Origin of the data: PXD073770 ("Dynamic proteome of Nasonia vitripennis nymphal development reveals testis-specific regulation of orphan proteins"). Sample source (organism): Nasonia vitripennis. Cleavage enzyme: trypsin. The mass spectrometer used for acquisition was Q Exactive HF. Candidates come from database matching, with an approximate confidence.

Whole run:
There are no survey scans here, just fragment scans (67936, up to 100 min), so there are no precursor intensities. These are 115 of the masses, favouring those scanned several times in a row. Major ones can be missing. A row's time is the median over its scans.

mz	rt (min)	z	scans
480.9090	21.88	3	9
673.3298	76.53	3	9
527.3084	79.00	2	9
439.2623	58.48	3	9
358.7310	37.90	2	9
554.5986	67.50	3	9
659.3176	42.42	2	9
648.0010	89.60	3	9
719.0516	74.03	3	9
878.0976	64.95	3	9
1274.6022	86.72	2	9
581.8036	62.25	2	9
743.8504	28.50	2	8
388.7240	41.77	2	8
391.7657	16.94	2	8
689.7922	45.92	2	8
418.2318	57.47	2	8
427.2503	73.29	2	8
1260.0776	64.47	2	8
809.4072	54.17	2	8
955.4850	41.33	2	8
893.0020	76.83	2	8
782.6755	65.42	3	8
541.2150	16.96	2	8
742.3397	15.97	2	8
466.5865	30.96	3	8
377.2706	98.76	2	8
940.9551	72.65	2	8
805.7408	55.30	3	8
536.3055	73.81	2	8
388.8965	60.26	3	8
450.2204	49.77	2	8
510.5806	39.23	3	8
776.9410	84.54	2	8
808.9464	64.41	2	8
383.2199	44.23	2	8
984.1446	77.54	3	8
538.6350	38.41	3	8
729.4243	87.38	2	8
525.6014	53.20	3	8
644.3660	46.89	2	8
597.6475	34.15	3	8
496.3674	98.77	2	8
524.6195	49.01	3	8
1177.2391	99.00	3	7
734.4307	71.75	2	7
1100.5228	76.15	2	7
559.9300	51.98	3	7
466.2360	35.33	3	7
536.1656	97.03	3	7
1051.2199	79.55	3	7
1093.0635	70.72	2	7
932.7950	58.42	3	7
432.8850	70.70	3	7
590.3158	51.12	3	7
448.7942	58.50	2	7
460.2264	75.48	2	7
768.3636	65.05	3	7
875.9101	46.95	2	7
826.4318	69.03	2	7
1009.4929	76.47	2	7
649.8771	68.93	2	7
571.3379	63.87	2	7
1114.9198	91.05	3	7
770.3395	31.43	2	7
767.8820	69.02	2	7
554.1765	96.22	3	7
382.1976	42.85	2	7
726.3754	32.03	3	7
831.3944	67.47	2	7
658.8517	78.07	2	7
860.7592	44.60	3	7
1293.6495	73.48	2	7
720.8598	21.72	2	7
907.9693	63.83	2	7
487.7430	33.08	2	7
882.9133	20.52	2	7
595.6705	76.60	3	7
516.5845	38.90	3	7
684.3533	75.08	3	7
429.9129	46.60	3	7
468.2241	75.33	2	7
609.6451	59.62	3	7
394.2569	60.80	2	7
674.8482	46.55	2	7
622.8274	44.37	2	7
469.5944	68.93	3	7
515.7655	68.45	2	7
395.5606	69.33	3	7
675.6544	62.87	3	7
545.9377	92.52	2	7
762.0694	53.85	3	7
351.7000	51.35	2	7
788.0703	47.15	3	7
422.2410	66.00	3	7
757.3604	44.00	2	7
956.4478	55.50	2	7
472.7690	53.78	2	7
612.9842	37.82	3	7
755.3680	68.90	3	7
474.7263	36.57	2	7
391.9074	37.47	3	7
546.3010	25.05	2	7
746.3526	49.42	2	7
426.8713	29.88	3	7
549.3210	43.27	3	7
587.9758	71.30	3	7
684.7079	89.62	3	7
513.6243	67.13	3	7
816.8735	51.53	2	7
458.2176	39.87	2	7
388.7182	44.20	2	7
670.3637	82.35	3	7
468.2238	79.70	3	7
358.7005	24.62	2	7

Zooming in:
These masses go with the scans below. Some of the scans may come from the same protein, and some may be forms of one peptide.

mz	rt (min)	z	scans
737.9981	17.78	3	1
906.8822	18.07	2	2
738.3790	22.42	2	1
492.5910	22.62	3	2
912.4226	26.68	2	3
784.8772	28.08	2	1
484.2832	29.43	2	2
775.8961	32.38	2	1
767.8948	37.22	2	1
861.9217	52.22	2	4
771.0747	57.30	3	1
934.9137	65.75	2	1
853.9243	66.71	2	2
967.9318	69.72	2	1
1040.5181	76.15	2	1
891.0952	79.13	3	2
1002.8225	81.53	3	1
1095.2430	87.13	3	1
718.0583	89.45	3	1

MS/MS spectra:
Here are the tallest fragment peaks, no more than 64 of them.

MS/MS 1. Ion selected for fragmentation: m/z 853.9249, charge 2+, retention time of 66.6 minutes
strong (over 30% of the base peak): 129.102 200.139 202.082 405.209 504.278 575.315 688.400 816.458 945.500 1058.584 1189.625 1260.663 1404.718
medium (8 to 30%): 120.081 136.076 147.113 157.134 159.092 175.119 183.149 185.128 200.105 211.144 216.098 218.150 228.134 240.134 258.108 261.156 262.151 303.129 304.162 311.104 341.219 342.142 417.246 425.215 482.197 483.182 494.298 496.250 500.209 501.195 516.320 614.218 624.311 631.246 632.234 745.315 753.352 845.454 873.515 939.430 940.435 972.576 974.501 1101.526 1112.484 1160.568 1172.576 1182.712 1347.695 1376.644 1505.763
Proposed peptides:
* SNTGSAMLEQLAVTER | very strong
Source protein: ATP-grasp domain-containing protein (A0A7M7QMB8)
Annotated peaks:
1058.584 y9
945.500 y8
1189.625 y10
405.209 y3
575.315 y5
816.458 y7
1260.663 y11
504.278 y4
202.082 b2
688.400 y6
1404.718 y13
175.119 y1
1347.695 y12
500.209 b6-H2O
632.234 b7-NH3
501.195 b6-NH3
303.129 b3
185.128 internal LA
216.098 internal NT
342.142 b4-H2O
1505.763 y14
631.246 b7-H2O
157.134 internal LA-CO
304.162 y2
745.315 b8-NH3
258.108 internal EQ
Probably mixed in: FRVSAVNAEGESEPLVAEQTIIAK [z=3] - y1 147.113, y2 218.150, y9 972.576, b9 974.501, b11 1160.568, y11 1182.712, b13 1376.644

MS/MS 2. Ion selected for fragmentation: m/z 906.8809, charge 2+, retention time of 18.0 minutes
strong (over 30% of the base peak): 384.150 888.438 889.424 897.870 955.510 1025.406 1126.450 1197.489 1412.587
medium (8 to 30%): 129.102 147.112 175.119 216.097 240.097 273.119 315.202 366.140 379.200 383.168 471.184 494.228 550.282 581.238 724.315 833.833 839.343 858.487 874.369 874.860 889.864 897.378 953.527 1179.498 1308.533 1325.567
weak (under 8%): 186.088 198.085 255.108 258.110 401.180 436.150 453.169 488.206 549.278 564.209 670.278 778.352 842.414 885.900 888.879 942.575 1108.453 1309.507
Proposed peptides:
* QGSQSQATGEDTEDTMK | very strong
Source protein: ATP-grasp domain-containing protein (A0A7M7QMB8)
Annotated peaks:
1197.489 y11
897.870 precursor-H2O^2
1025.406 y9
1126.450 y10
1412.587 y13
384.150 b4-NH3
129.102 y1-H2O
724.315 y6
471.184 b5-NH3
273.119 b3
379.200 y3
839.343 y7
1325.567 y12
216.097 internal SQ
1308.533 y12-NH3
147.112 y1
383.168 b4-H2O
833.833 y16-H2O^2
494.228 y4
670.278 b7-NH3
401.180 b4
488.206 b5
186.088 b2
1108.453 y10-H2O
255.108 b3-H2O
198.085 internal SQ-H2O

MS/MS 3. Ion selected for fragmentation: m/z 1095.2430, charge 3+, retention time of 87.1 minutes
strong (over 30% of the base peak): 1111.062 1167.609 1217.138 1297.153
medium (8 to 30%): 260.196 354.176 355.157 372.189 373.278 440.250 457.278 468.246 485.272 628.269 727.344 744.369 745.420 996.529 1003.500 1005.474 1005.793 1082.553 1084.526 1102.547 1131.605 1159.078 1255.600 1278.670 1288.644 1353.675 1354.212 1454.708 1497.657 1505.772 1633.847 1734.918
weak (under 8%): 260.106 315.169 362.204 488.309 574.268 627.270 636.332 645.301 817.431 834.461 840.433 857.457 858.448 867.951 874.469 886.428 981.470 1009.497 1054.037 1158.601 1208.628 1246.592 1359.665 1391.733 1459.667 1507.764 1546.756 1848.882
Proposed peptides: unassigned

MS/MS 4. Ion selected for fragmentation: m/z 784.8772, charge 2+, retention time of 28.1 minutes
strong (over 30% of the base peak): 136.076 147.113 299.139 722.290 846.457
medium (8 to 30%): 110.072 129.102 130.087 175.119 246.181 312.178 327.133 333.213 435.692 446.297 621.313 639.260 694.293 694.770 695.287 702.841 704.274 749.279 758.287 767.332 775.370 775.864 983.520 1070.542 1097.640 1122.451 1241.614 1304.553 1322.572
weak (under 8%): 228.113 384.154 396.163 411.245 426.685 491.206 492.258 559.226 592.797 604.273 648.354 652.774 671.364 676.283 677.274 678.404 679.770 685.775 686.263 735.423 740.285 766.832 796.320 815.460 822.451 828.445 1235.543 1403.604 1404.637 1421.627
Proposed peptides: unknown
Some peaks fit a peptide that may have been co-isolated: YYGNSHPTSDLSVK [z=2] - y1 147.113, y2 246.181, b2 327.133, y3 333.213, b3 384.154, y4 446.297, y6 648.354, b6 722.290, y8 846.457, y9 983.520, y10 1070.542, b10 1122.451, y12 1241.614, b12 1322.572, b13 1421.627

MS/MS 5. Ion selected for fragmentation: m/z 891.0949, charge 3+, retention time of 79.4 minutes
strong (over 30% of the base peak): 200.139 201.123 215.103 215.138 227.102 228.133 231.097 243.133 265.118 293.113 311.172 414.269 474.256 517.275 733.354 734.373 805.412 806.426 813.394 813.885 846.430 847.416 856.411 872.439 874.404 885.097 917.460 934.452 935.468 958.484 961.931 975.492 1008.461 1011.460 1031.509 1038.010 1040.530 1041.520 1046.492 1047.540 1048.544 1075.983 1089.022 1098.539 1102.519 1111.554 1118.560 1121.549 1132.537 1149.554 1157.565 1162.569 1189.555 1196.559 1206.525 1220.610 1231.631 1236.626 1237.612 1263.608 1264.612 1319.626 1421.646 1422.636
Proposed peptides:
* EYIIEVNDSALSLMGDSQEEDRR at M+2 | moderate
Source protein: ATP-grasp domain-containing protein (A0A7M7QMB8), if the peptide is right
Annotated peaks:
1132.537 y20^2
1075.983 y19^2
293.113 b2
1011.460 y18^2
265.118 a2
1422.636 y12
961.931 y17^2

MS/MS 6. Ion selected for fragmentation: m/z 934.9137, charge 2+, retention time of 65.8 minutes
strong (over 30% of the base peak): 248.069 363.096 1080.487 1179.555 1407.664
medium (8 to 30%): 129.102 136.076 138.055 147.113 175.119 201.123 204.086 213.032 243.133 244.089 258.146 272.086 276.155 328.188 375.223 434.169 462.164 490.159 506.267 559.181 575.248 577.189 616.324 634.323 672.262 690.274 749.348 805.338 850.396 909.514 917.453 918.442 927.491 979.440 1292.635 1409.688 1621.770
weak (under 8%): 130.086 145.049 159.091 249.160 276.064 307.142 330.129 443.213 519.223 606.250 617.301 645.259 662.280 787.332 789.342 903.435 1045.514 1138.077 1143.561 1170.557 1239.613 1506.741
Proposed peptides:
* SC(+57.02)DVDLVTETDQMVEK | very strong
Source protein: Inositol-1-monophosphatase (100114763, A0A7M7GAG4)
Annotated peaks:
1080.487 y9
363.096 b3
1179.555 y10
1407.664 y12
248.069 b2
577.189 b5
979.440 y8
129.102 y1-H2O
690.274 b6
850.396 y7
1292.635 y11
559.181 b5-H2O
462.164 b4
634.323 y5
434.169 a4
147.113 y1
506.267 y4
1621.770 y14
672.262 b6-H2O
749.348 y6
258.146 y2-H2O
375.223 y3
276.155 y2
328.188 internal VDL
201.123 internal VT
490.159 internal C(+57.02)DVD
662.280 a6
443.213 internal DVDL
789.342 b7
130.086 y1-NH3
617.301 y5-NH3
330.129 internal DVD
1506.741 y13
276.064 internal C(+57.02)D

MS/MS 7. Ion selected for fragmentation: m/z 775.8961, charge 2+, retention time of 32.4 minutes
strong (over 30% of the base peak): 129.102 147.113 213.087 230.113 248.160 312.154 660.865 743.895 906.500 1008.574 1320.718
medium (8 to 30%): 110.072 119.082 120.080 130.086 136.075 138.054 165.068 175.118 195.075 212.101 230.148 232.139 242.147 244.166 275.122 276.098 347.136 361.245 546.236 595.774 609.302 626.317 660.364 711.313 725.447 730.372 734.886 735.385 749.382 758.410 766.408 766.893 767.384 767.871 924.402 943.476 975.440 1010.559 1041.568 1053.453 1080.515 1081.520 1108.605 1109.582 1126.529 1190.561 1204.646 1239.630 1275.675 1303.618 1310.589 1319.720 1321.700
Proposed peptides:
* M(+15.99)QAYC(+57.02)RPPAVLTK | very strong
Source protein: ATP-grasp domain-containing protein (A0A7M7QMB8)
Annotated peaks:
743.895 precursor-CH4SO^2
129.102 y1-H2O
248.160 y2
147.113 y1
767.384 precursor-NH3^2
1275.675 y11
361.245 y3
276.098 b2
595.774 b10^2
347.136 b3
1190.561 b10
766.893 precursor-H2O^2
130.086 y1-NH3
1204.646 y10
546.236 b9^2
1303.618 b11
725.447 y7
212.101 b2-CH4SO
1041.568 y9
136.075 imm Y
230.148 y2-H2O

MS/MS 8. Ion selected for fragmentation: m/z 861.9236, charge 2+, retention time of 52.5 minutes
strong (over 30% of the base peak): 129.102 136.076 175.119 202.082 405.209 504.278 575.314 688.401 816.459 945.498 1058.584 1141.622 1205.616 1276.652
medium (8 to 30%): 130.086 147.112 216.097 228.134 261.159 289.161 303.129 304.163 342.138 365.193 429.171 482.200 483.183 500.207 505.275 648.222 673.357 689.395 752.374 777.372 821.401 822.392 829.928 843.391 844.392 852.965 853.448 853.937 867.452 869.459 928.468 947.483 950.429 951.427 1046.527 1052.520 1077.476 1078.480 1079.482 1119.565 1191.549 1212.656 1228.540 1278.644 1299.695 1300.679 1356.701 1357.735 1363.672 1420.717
Compared with scan 1, this peptide measures about 16.00 Da heavier. Shared peaks include that scan's y2, y3, y4, y5, y6, y7, y8 and y9. Shifted by that mass: that scan's y10 to 1205.616, y11 to 1276.652, y13 to 1420.717.
Proposed peptides:
* SNTGSAM(+15.99)LEQLAVTER | very strong
Source protein: ATP-grasp domain-containing protein (A0A7M7QMB8)
Annotated peaks:
945.498 y8
405.209 y3
1058.584 y9
575.314 y5
816.459 y7
504.278 y4
175.119 y1
1205.616 y10
688.401 y6
202.082 b2
1276.652 y11
1141.622 y10-CH4SO
1212.656 y11-CH4SO
1420.717 y13
304.163 y2
303.129 b3
752.374 y14-H2O^2
500.207 b6-H2O
648.222 b7-NH3
429.171 b5-H2O
1299.695 y12-CH4SO
342.138 b4-H2O
216.097 internal NT
928.468 y8-NH3

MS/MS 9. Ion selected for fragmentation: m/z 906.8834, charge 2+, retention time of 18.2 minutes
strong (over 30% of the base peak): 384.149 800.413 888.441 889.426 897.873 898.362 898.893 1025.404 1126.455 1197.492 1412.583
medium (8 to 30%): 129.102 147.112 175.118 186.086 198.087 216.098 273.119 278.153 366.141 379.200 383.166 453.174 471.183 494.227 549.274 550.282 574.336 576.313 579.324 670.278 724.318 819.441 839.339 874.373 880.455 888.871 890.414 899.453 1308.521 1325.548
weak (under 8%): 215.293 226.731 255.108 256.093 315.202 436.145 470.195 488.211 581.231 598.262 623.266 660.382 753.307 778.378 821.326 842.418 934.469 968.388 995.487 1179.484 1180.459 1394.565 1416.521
Same precursor as scan 2 and at about the same time. The peaks in common include scan 2's y4, y6, y7, y9, y10, y11, y12 and y13.
Proposed peptides:
* QGSQSQATGEDTEDTMK | very strong
Source protein: ATP-grasp domain-containing protein (A0A7M7QMB8)
Annotated peaks:
1126.455 y10
897.873 precursor-H2O^2
1025.404 y9
1197.492 y11
1412.583 y13
898.362 precursor-NH3^2
384.149 b4-NH3
273.119 b3
839.339 y7
471.183 b5-NH3
670.278 b7-NH3
216.098 internal SQ
379.200 y3
724.318 y6
147.112 y1
494.227 y4
1325.548 y12
129.102 y1-H2O
383.166 b4-H2O
1308.521 y12-NH3
186.086 b2
198.087 internal SQ-H2O
278.153 y2
1394.565 y13-H2O
470.195 b5-H2O
1179.484 y11-H2O
488.211 b5
1180.459 y11-NH3
968.388 y8
623.266 y5
256.093 b3-NH3
255.108 b3-H2O
598.262 b6-H2O
821.326 y7-H2O

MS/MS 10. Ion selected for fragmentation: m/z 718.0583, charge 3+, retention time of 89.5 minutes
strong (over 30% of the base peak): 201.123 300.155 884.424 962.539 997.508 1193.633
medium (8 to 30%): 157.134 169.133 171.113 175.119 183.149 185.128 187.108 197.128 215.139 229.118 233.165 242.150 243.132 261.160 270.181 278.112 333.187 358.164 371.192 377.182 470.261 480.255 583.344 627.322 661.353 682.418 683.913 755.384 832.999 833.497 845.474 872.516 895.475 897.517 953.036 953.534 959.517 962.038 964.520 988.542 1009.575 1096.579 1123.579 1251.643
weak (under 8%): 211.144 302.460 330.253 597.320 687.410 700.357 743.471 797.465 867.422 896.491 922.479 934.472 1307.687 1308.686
Proposed peptides:
* VAEIGIVYNPVIEQFFSAR | strong
Source protein: Inositol-1-monophosphatase (100114763, A0A7M7GAG4)
Annotated peaks:
997.508 y8
884.424 y7
1193.633 y10
300.155 b3
171.113 b2
755.384 y6
627.322 y5
480.255 y4
169.133 internal PV-CO
175.119 y1
959.517 b9
583.344 b6
333.187 y3
197.128 internal PV
682.418 b7
278.112 internal YN
470.261 b5
243.132 internal EI
215.139 internal EI-CO
1096.579 y9
661.353 y17^3
371.192 internal IEQ
377.182 internal VYN
845.474 b8
270.181 internal GIV
597.320 y10^2

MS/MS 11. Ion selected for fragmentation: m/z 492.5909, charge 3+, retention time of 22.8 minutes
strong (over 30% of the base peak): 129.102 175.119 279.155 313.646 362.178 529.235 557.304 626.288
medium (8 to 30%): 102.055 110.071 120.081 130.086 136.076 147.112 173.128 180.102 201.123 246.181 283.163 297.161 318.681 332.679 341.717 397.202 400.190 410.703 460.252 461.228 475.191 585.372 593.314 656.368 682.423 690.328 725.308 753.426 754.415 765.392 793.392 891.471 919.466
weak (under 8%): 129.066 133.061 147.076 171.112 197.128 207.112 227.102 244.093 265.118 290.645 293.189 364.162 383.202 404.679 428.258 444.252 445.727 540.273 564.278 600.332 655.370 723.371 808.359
Proposed peptides:
* RQDEPPPVPPTSR | very strong
Source protein: ATP-grasp domain-containing protein (A0A7M7QMB8)
Annotated peaks:
557.304 y5
529.235 b4
626.288 b5
279.155 y5^2
175.119 y1
313.646 b5^2
362.178 b6^2
460.252 y4
753.426 y7
656.368 y6
400.190 b3
919.466 b8
891.471 a8
410.703 b7^2
102.055 imm E
197.128 internal PV
244.093 internal QD
540.273 y5-NH3
265.118 b4^2
227.102 internal EP

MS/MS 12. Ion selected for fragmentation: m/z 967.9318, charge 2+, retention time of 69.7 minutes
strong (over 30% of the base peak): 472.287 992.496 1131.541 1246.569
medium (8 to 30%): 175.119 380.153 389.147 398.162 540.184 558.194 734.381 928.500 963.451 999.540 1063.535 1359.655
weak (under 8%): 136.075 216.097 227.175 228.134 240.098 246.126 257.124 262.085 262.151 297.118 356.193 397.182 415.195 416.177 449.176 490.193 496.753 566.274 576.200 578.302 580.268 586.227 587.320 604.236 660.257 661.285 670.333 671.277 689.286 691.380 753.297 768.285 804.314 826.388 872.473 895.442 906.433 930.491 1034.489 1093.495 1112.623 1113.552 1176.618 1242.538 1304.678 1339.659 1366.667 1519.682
Proposed peptides:
* EAGGTC(+57.02)IDPAGGDFDPLSR | very strong
Source protein: Inositol-1-monophosphatase (100114763, A0A7M7GAG4)
Annotated peaks:
1131.541 y11
472.287 y4
1246.569 y12
963.451 y9
398.162 b5-H2O
175.119 y1
389.147 internal C(+57.02)ID
1359.655 y13
558.194 b6-H2O
734.381 y6
1519.682 y14
804.314 b8
1034.489 y10
671.277 b7-H2O
906.433 y8
262.151 y2
566.274 y11^2
240.098 b3-H2O
262.085 internal TC(+57.02)
490.193 internal TC(+57.02)ID
416.177 b5
216.097 internal GGT
297.118 b4-H2O
689.286 b7

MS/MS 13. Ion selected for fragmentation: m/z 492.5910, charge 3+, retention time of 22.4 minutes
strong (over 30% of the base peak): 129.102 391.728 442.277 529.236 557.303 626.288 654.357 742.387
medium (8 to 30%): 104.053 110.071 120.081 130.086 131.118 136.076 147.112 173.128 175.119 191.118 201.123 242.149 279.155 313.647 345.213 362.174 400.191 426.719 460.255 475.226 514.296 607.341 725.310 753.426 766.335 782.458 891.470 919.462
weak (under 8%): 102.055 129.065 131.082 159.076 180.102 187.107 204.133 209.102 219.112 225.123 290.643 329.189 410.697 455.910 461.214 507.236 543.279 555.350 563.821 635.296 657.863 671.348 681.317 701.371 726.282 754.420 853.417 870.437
The same precursor as scan 11 and at about the same time. Recurring here: that scan's b6^2, b7^2, b8, y1, y4, y5, y5^2 and y7.
Proposed peptides:
* RQDEPPPVPPTSR | very strong
Source protein: ATP-grasp domain-containing protein (A0A7M7QMB8)
Annotated peaks:
557.303 y5
626.288 b5
529.236 b4
175.119 y1
313.647 b5^2
279.155 y5^2
362.174 b6^2
460.255 y4
753.426 y7
919.462 b8
891.470 a8
400.191 b3
102.055 imm E
410.697 b7^2

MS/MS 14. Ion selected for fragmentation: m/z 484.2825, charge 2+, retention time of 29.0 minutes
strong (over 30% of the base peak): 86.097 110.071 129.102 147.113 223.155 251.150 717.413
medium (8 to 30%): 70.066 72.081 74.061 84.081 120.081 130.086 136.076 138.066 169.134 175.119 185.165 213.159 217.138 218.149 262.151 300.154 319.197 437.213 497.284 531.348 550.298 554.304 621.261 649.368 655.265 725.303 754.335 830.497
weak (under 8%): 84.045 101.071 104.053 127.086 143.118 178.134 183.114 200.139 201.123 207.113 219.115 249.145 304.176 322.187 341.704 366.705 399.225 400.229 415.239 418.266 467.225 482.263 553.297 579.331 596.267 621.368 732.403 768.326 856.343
Proposed peptides:
* HIADLVTAK | very strong
Source protein: ATP-grasp domain-containing protein (A0A7M7QMB8)
Annotated peaks:
110.071 imm H
223.155 a2
129.102 y1-H2O
251.150 b2
86.097 imm L/I
717.413 y7
147.113 y1
185.165 internal LV-CO
319.197 y3
72.081 imm V
84.081 imm K-NH3
218.149 y2
550.298 b5
130.086 y1-NH3
830.497 y8
649.368 b6
213.159 internal LV
74.061 imm T
300.154 internal IAD
437.213 b4
531.348 y5
200.139 y2-H2O
366.705 b7-H2O^2
732.403 b7-H2O
418.266 y4
322.187 b3
399.225 internal ADLV
201.123 y2-NH3
304.176 b3-H2O
621.368 a6

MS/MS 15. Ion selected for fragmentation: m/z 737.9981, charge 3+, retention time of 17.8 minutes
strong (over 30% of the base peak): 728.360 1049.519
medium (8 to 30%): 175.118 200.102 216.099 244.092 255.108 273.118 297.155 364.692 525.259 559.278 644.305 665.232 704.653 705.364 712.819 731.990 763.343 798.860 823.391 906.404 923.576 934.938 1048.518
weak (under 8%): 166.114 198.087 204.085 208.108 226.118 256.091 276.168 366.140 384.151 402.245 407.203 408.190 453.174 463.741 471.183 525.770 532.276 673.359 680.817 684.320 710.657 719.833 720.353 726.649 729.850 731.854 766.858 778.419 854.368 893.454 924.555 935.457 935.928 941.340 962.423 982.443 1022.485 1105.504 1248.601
Against scan 9, this peptide measures about 399.22 Da heavier. Shared peaks include scan 9's b3. Moved by the same mass: scan 9's y3 to 778.419 (y6 here), y4 to 893.454 (y7 here), y5 to 1022.485 (y8 here).
Proposed peptides:
* QGSQSQATGEDTEDTM(+15.99)KNLR | very strong
Source protein: ATP-grasp domain-containing protein (A0A7M7QMB8)
Annotated peaks:
731.990 precursor-H2O^3
906.404 y16^2
798.860 y14^2
175.118 y1
763.343 y13^2
712.819 y12^2
273.118 b3
255.108 b3-H2O
384.151 b4-NH3
854.368 y15-NH3^2
893.454 y7
766.858 y14-CH4SO^2
680.817 y12-CH4SO^2
471.183 b5-NH3
402.245 y3
1022.485 y8
256.091 b3-NH3
778.419 y6

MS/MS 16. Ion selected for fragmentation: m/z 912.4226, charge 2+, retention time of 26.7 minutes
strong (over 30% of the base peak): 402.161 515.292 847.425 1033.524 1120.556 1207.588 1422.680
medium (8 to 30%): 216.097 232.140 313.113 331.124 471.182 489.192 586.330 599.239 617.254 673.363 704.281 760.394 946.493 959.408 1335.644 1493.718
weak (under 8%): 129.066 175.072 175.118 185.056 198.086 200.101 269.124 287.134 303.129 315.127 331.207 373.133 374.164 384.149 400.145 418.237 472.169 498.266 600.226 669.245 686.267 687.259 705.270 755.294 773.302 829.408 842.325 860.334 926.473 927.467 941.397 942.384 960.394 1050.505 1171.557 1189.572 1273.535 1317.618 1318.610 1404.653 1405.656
Proposed peptides:
* DSQASQSSSVSSSAPSVGR | very strong
Source protein: ATP-grasp domain-containing protein (A0A7M7QMB8)
Annotated peaks:
515.292 y5
847.425 y9
1207.588 y13
1120.556 y12
1422.680 y15
1033.524 y11
402.161 b4
232.140 y2
331.124 b3
1335.644 y14
760.394 y8
946.493 y10
586.330 y6
673.363 y7
313.113 b3-H2O
1493.718 y16
704.281 b7
471.182 b5-H2O
489.192 b5
599.239 b6-H2O
216.097 internal SQ
617.254 b6
959.408 b10-H2O
1318.610 y14-NH3
686.267 b7-H2O
331.207 y3
175.118 y1
384.149 b4-H2O
287.134 internal SQA
773.302 b8-H2O
860.334 b9-H2O
374.164 a4
418.237 y4
600.226 b6-NH3
1405.656 y15-NH3
472.169 b5-NH3
687.259 b7-NH3
185.056 b2-H2O
198.086 internal SQ-H2O
200.101 internal QA
498.266 y5-NH3
303.129 a3
1189.572 y13-H2O
829.408 y9-H2O
960.394 b10-NH3
269.124 internal SQA-H2O
175.072 a2

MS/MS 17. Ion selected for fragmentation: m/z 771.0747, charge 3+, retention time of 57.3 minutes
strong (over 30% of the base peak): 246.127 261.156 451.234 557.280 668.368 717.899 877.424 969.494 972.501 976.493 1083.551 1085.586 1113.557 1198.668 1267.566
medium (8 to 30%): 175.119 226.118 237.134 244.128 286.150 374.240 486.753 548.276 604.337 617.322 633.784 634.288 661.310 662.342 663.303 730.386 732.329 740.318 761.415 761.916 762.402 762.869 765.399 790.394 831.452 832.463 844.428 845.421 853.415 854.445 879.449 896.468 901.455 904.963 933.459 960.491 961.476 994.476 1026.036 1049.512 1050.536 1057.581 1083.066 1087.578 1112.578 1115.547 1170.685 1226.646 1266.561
Proposed peptides:
* RGQGAFLNGALIHVSGETELNK | very strong
Source protein: Inositol-1-monophosphatase (100114763, A0A7M7GAG4)
Annotated peaks:
1198.668 b12
877.424 y8
1113.557 y10
668.368 b13^2
1085.586 b11
976.493 y9
972.501 b10
557.280 y10^2
969.494 b19^2
261.156 y2
717.899 b14^2
451.234 b9^2
765.399 precursor-NH3^3
1026.036 b20^2
790.394 y7
854.445 b17^2
960.491 b19-H2O^2
761.916 b15^2+i
761.415 b15^2
486.753 b10^2
604.337 y5
1226.646 y11
374.240 y3
896.468 b18-NH3^2
901.455 b9
617.322 b6
237.134 internal HV
904.963 b18^2
1083.066 b21^2
244.128 y2-NH3
548.276 y10-H2O^2

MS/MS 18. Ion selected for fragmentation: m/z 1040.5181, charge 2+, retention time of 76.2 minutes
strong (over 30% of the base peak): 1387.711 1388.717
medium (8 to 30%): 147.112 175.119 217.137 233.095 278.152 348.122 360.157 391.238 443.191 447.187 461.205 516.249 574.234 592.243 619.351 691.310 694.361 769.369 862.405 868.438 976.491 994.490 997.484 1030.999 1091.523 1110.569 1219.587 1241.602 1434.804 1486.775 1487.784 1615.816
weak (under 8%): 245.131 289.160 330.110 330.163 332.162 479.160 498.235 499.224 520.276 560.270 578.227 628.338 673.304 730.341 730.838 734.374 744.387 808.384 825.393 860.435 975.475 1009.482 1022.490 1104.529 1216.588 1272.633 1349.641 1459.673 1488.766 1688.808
Proposed peptides:
* TMTTTNVRAEIEKGNC(+57.02)VR | weak
Source protein: Protein AATF (A0A7M7G234), if the peptide is right
Annotated peaks:
862.405 y7
976.491 b9
175.119 y1
233.095 b2
1104.529 y9

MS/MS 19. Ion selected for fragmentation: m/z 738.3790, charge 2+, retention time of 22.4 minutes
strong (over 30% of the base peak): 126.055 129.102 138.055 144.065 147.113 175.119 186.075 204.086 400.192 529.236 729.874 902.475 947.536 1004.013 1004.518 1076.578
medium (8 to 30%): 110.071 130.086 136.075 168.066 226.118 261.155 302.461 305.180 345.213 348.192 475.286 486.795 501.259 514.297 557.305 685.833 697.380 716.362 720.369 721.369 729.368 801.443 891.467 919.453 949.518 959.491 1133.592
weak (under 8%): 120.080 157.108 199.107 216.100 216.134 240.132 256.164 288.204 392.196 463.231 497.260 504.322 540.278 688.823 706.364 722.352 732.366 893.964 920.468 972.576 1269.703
The same neutral mass as scan 11, at another charge and at about the same time. The peaks in common include that scan's b3, b4, b8, y1 and y5.
Proposed peptides:
* RQDEPPPVPPTSR | strong
Source protein: ATP-grasp domain-containing protein (A0A7M7QMB8)
Annotated peaks:
947.536 y9
529.236 b4
400.192 b3
729.874 precursor-NH3^2
175.119 y1
1076.578 y10
919.453 b8
729.368 precursor-H2O^2
557.305 y5
891.467 a8
540.278 y5-NH3
157.108 y1-H2O

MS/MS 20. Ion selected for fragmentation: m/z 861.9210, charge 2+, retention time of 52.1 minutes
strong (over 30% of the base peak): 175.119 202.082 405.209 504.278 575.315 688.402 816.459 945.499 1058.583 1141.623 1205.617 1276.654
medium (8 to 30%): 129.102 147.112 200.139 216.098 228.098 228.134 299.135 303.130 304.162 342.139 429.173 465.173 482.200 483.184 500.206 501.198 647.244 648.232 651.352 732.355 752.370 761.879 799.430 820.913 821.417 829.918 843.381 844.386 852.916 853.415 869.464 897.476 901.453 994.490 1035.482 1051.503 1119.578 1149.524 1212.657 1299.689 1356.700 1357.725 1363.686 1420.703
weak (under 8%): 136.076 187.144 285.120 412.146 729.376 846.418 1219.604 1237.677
Same precursor as scan 8 and at about the same time. The peaks in common include scan 8's y5, y6, y7, y8, y9, y10, y11 and y13.
Proposed peptides:
* SNTGSAM(+15.99)LEQLAVTER | very strong
Source protein: ATP-grasp domain-containing protein (A0A7M7QMB8)
Annotated peaks:
405.209 y3
945.499 y8
1058.583 y9
575.315 y5
816.459 y7
175.119 y1
504.278 y4
1205.617 y10
688.402 y6
202.082 b2
1276.654 y11
1141.623 y10-CH4SO
1212.657 y11-CH4SO
1420.703 y13
829.918 precursor-CH4SO^2
1363.686 y12
1299.689 y12-CH4SO
303.130 b3
304.162 y2
342.139 b4-H2O
752.370 y14-H2O^2
500.206 b6-H2O
843.381 b9-CH4SO
799.430 y7-NH3
647.244 b7-H2O
852.916 precursor-H2O^2
429.173 b5-H2O
648.232 b7-NH3
501.198 b6-NH3
216.098 internal NT
285.120 b3-H2O

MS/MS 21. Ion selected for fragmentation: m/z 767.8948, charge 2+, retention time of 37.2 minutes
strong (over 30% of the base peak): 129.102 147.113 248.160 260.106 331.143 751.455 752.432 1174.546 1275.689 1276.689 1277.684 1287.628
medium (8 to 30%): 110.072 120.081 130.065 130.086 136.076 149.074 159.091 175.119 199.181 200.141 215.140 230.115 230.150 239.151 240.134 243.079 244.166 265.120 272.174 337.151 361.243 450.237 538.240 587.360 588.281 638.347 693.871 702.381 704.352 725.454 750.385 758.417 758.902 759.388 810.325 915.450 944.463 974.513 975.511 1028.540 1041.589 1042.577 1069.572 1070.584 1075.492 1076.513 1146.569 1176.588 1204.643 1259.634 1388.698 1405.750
Compared with scan 7, the neutral mass is about 16.00 Da lighter. The peaks in common include scan 7's y1, y2, y3, y7, y9, y10 and y11. Shifted by that mass, divided by the ion's charge: that scan's b9^2 to 538.240, b10 to 1174.546, b11 to 1287.628.
Proposed peptides:
* MQAYC(+57.02)RPPAVLTK | very strong
Source protein: ATP-grasp domain-containing protein (A0A7M7QMB8)
Annotated peaks:
129.102 y1-H2O
248.160 y2
260.106 b2
147.113 y1
1277.684 y11+2i
1276.689 y11+i
1275.689 y11
331.143 b3
1174.546 b10
1287.628 b11
361.243 y3
1259.634 a11
130.086 y1-NH3
136.076 imm Y
1204.643 y10
538.240 b9^2
1388.698 b12
759.388 precursor-NH3^2
1075.492 b9
1041.589 y9
230.150 y2-H2O
243.079 b2-NH3
702.381 y12^2
725.454 y7
638.347 y11^2
215.140 internal LT
693.871 y12-NH3^2

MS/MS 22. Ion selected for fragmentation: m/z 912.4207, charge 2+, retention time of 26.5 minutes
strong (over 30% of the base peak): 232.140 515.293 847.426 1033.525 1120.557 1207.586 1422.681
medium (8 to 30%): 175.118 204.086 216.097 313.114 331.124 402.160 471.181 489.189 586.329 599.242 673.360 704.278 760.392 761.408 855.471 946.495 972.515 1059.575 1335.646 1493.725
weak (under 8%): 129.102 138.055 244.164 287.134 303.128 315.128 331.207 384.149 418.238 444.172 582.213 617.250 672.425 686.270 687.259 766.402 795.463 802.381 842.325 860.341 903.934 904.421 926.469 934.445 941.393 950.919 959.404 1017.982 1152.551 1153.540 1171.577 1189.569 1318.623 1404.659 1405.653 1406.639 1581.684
Same precursor as scan 16 and at about the same time. The peaks in common include scan 16's y9, y10, y11, y12, y13, y14, y15 and y16.
Proposed peptides:
* DSQASQSSSVSSSAPSVGR | very strong
Source protein: ATP-grasp domain-containing protein (A0A7M7QMB8)
Annotated peaks:
515.293 y5
847.426 y9
1207.586 y13
1120.557 y12
1422.681 y15
1033.525 y11
232.140 y2
402.160 b4
1335.646 y14
946.495 y10
760.392 y8
331.124 b3
586.329 y6
673.360 y7
313.114 b3-H2O
1493.725 y16
175.118 y1
489.189 b5
599.242 b6-H2O
471.181 b5-H2O
704.278 b7
216.097 internal SQ
287.134 internal SQA
686.270 b7-H2O
617.250 b6
959.404 b10-H2O
418.238 y4
1405.653 y15-NH3
1189.569 y13-H2O
1318.623 y14-NH3
860.341 b9-H2O
802.381 y17-H2O^2
384.149 b4-H2O
331.207 y3
687.259 b7-NH3
303.128 a3
1404.659 y15-H2O

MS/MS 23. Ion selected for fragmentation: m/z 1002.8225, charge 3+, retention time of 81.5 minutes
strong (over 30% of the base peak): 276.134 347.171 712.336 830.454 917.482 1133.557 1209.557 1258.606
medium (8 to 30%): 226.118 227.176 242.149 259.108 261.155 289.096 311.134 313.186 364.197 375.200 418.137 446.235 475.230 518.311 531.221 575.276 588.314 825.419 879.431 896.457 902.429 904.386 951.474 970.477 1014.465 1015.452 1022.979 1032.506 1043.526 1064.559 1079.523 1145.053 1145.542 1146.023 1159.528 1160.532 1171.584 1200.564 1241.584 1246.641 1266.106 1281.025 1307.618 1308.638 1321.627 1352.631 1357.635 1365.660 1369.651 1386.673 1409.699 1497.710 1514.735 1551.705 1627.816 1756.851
Proposed peptides: unknown

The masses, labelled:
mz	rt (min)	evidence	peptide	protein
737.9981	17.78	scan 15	QGSQSQATGEDTEDTM(+15.99)KNLR	ATP-grasp domain-containing protein (A0A7M7QMB8)
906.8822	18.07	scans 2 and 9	QGSQSQATGEDTEDTMK	ATP-grasp domain-containing protein (A0A7M7QMB8)
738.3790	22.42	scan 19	RQDEPPPVPPTSR	ATP-grasp domain-containing protein (A0A7M7QMB8)
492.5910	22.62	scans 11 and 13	RQDEPPPVPPTSR	ATP-grasp domain-containing protein (A0A7M7QMB8)
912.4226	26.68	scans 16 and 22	DSQASQSSSVSSSAPSVGR	ATP-grasp domain-containing protein (A0A7M7QMB8)
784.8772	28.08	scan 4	unlabelled	-
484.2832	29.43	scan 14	HIADLVTAK	ATP-grasp domain-containing protein (A0A7M7QMB8)
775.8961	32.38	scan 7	M(+15.99)QAYC(+57.02)RPPAVLTK	ATP-grasp domain-containing protein (A0A7M7QMB8)
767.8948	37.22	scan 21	MQAYC(+57.02)RPPAVLTK	ATP-grasp domain-containing protein (A0A7M7QMB8)
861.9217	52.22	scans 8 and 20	SNTGSAM(+15.99)LEQLAVTER	ATP-grasp domain-containing protein (A0A7M7QMB8)
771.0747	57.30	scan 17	RGQGAFLNGALIHVSGETELNK	Inositol-1-monophosphatase (A0A7M7GAG4)
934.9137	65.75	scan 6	SC(+57.02)DVDLVTETDQMVEK	Inositol-1-monophosphatase (A0A7M7GAG4)
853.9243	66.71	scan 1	SNTGSAMLEQLAVTER	ATP-grasp domain-containing protein (A0A7M7QMB8)
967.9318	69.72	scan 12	EAGGTC(+57.02)IDPAGGDFDPLSR	Inositol-1-monophosphatase (A0A7M7GAG4)
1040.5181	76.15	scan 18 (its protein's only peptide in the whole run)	TMTTTNVRAEIEKGNC(+57.02)VR (only a guess)	Protein AATF (A0A7M7G234), if the peptide is right (rests on one peptide)
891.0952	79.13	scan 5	EYIIEVNDSALSLMGDSQEEDRR at M+2 (uncertain)	ATP-grasp domain-containing protein (A0A7M7QMB8), if the peptide is right
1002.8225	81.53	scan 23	unlabelled	-
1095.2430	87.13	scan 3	unlabelled	-
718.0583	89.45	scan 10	VAEIGIVYNPVIEQFFSAR	Inositol-1-monophosphatase (A0A7M7GAG4)

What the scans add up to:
- Scans 1, 2, 7, 8, 9, 11, 13, 14, 15, 16, 19, 20, 21 and 22: 7 peptides of ATP-grasp domain-containing protein (A0A7M7QMB8). These scans cover residues 301-316, 369-390, 468-499 and 505-524 of its 534 residues. Scan 5 may belong here too.
- Scans 6, 10, 12 and 17: 4 peptides of Inositol-1-monophosphatase (100114763, A0A7M7GAG4). These scans cover residues 36-51, 115-155 and 228-246 of its 272 residues.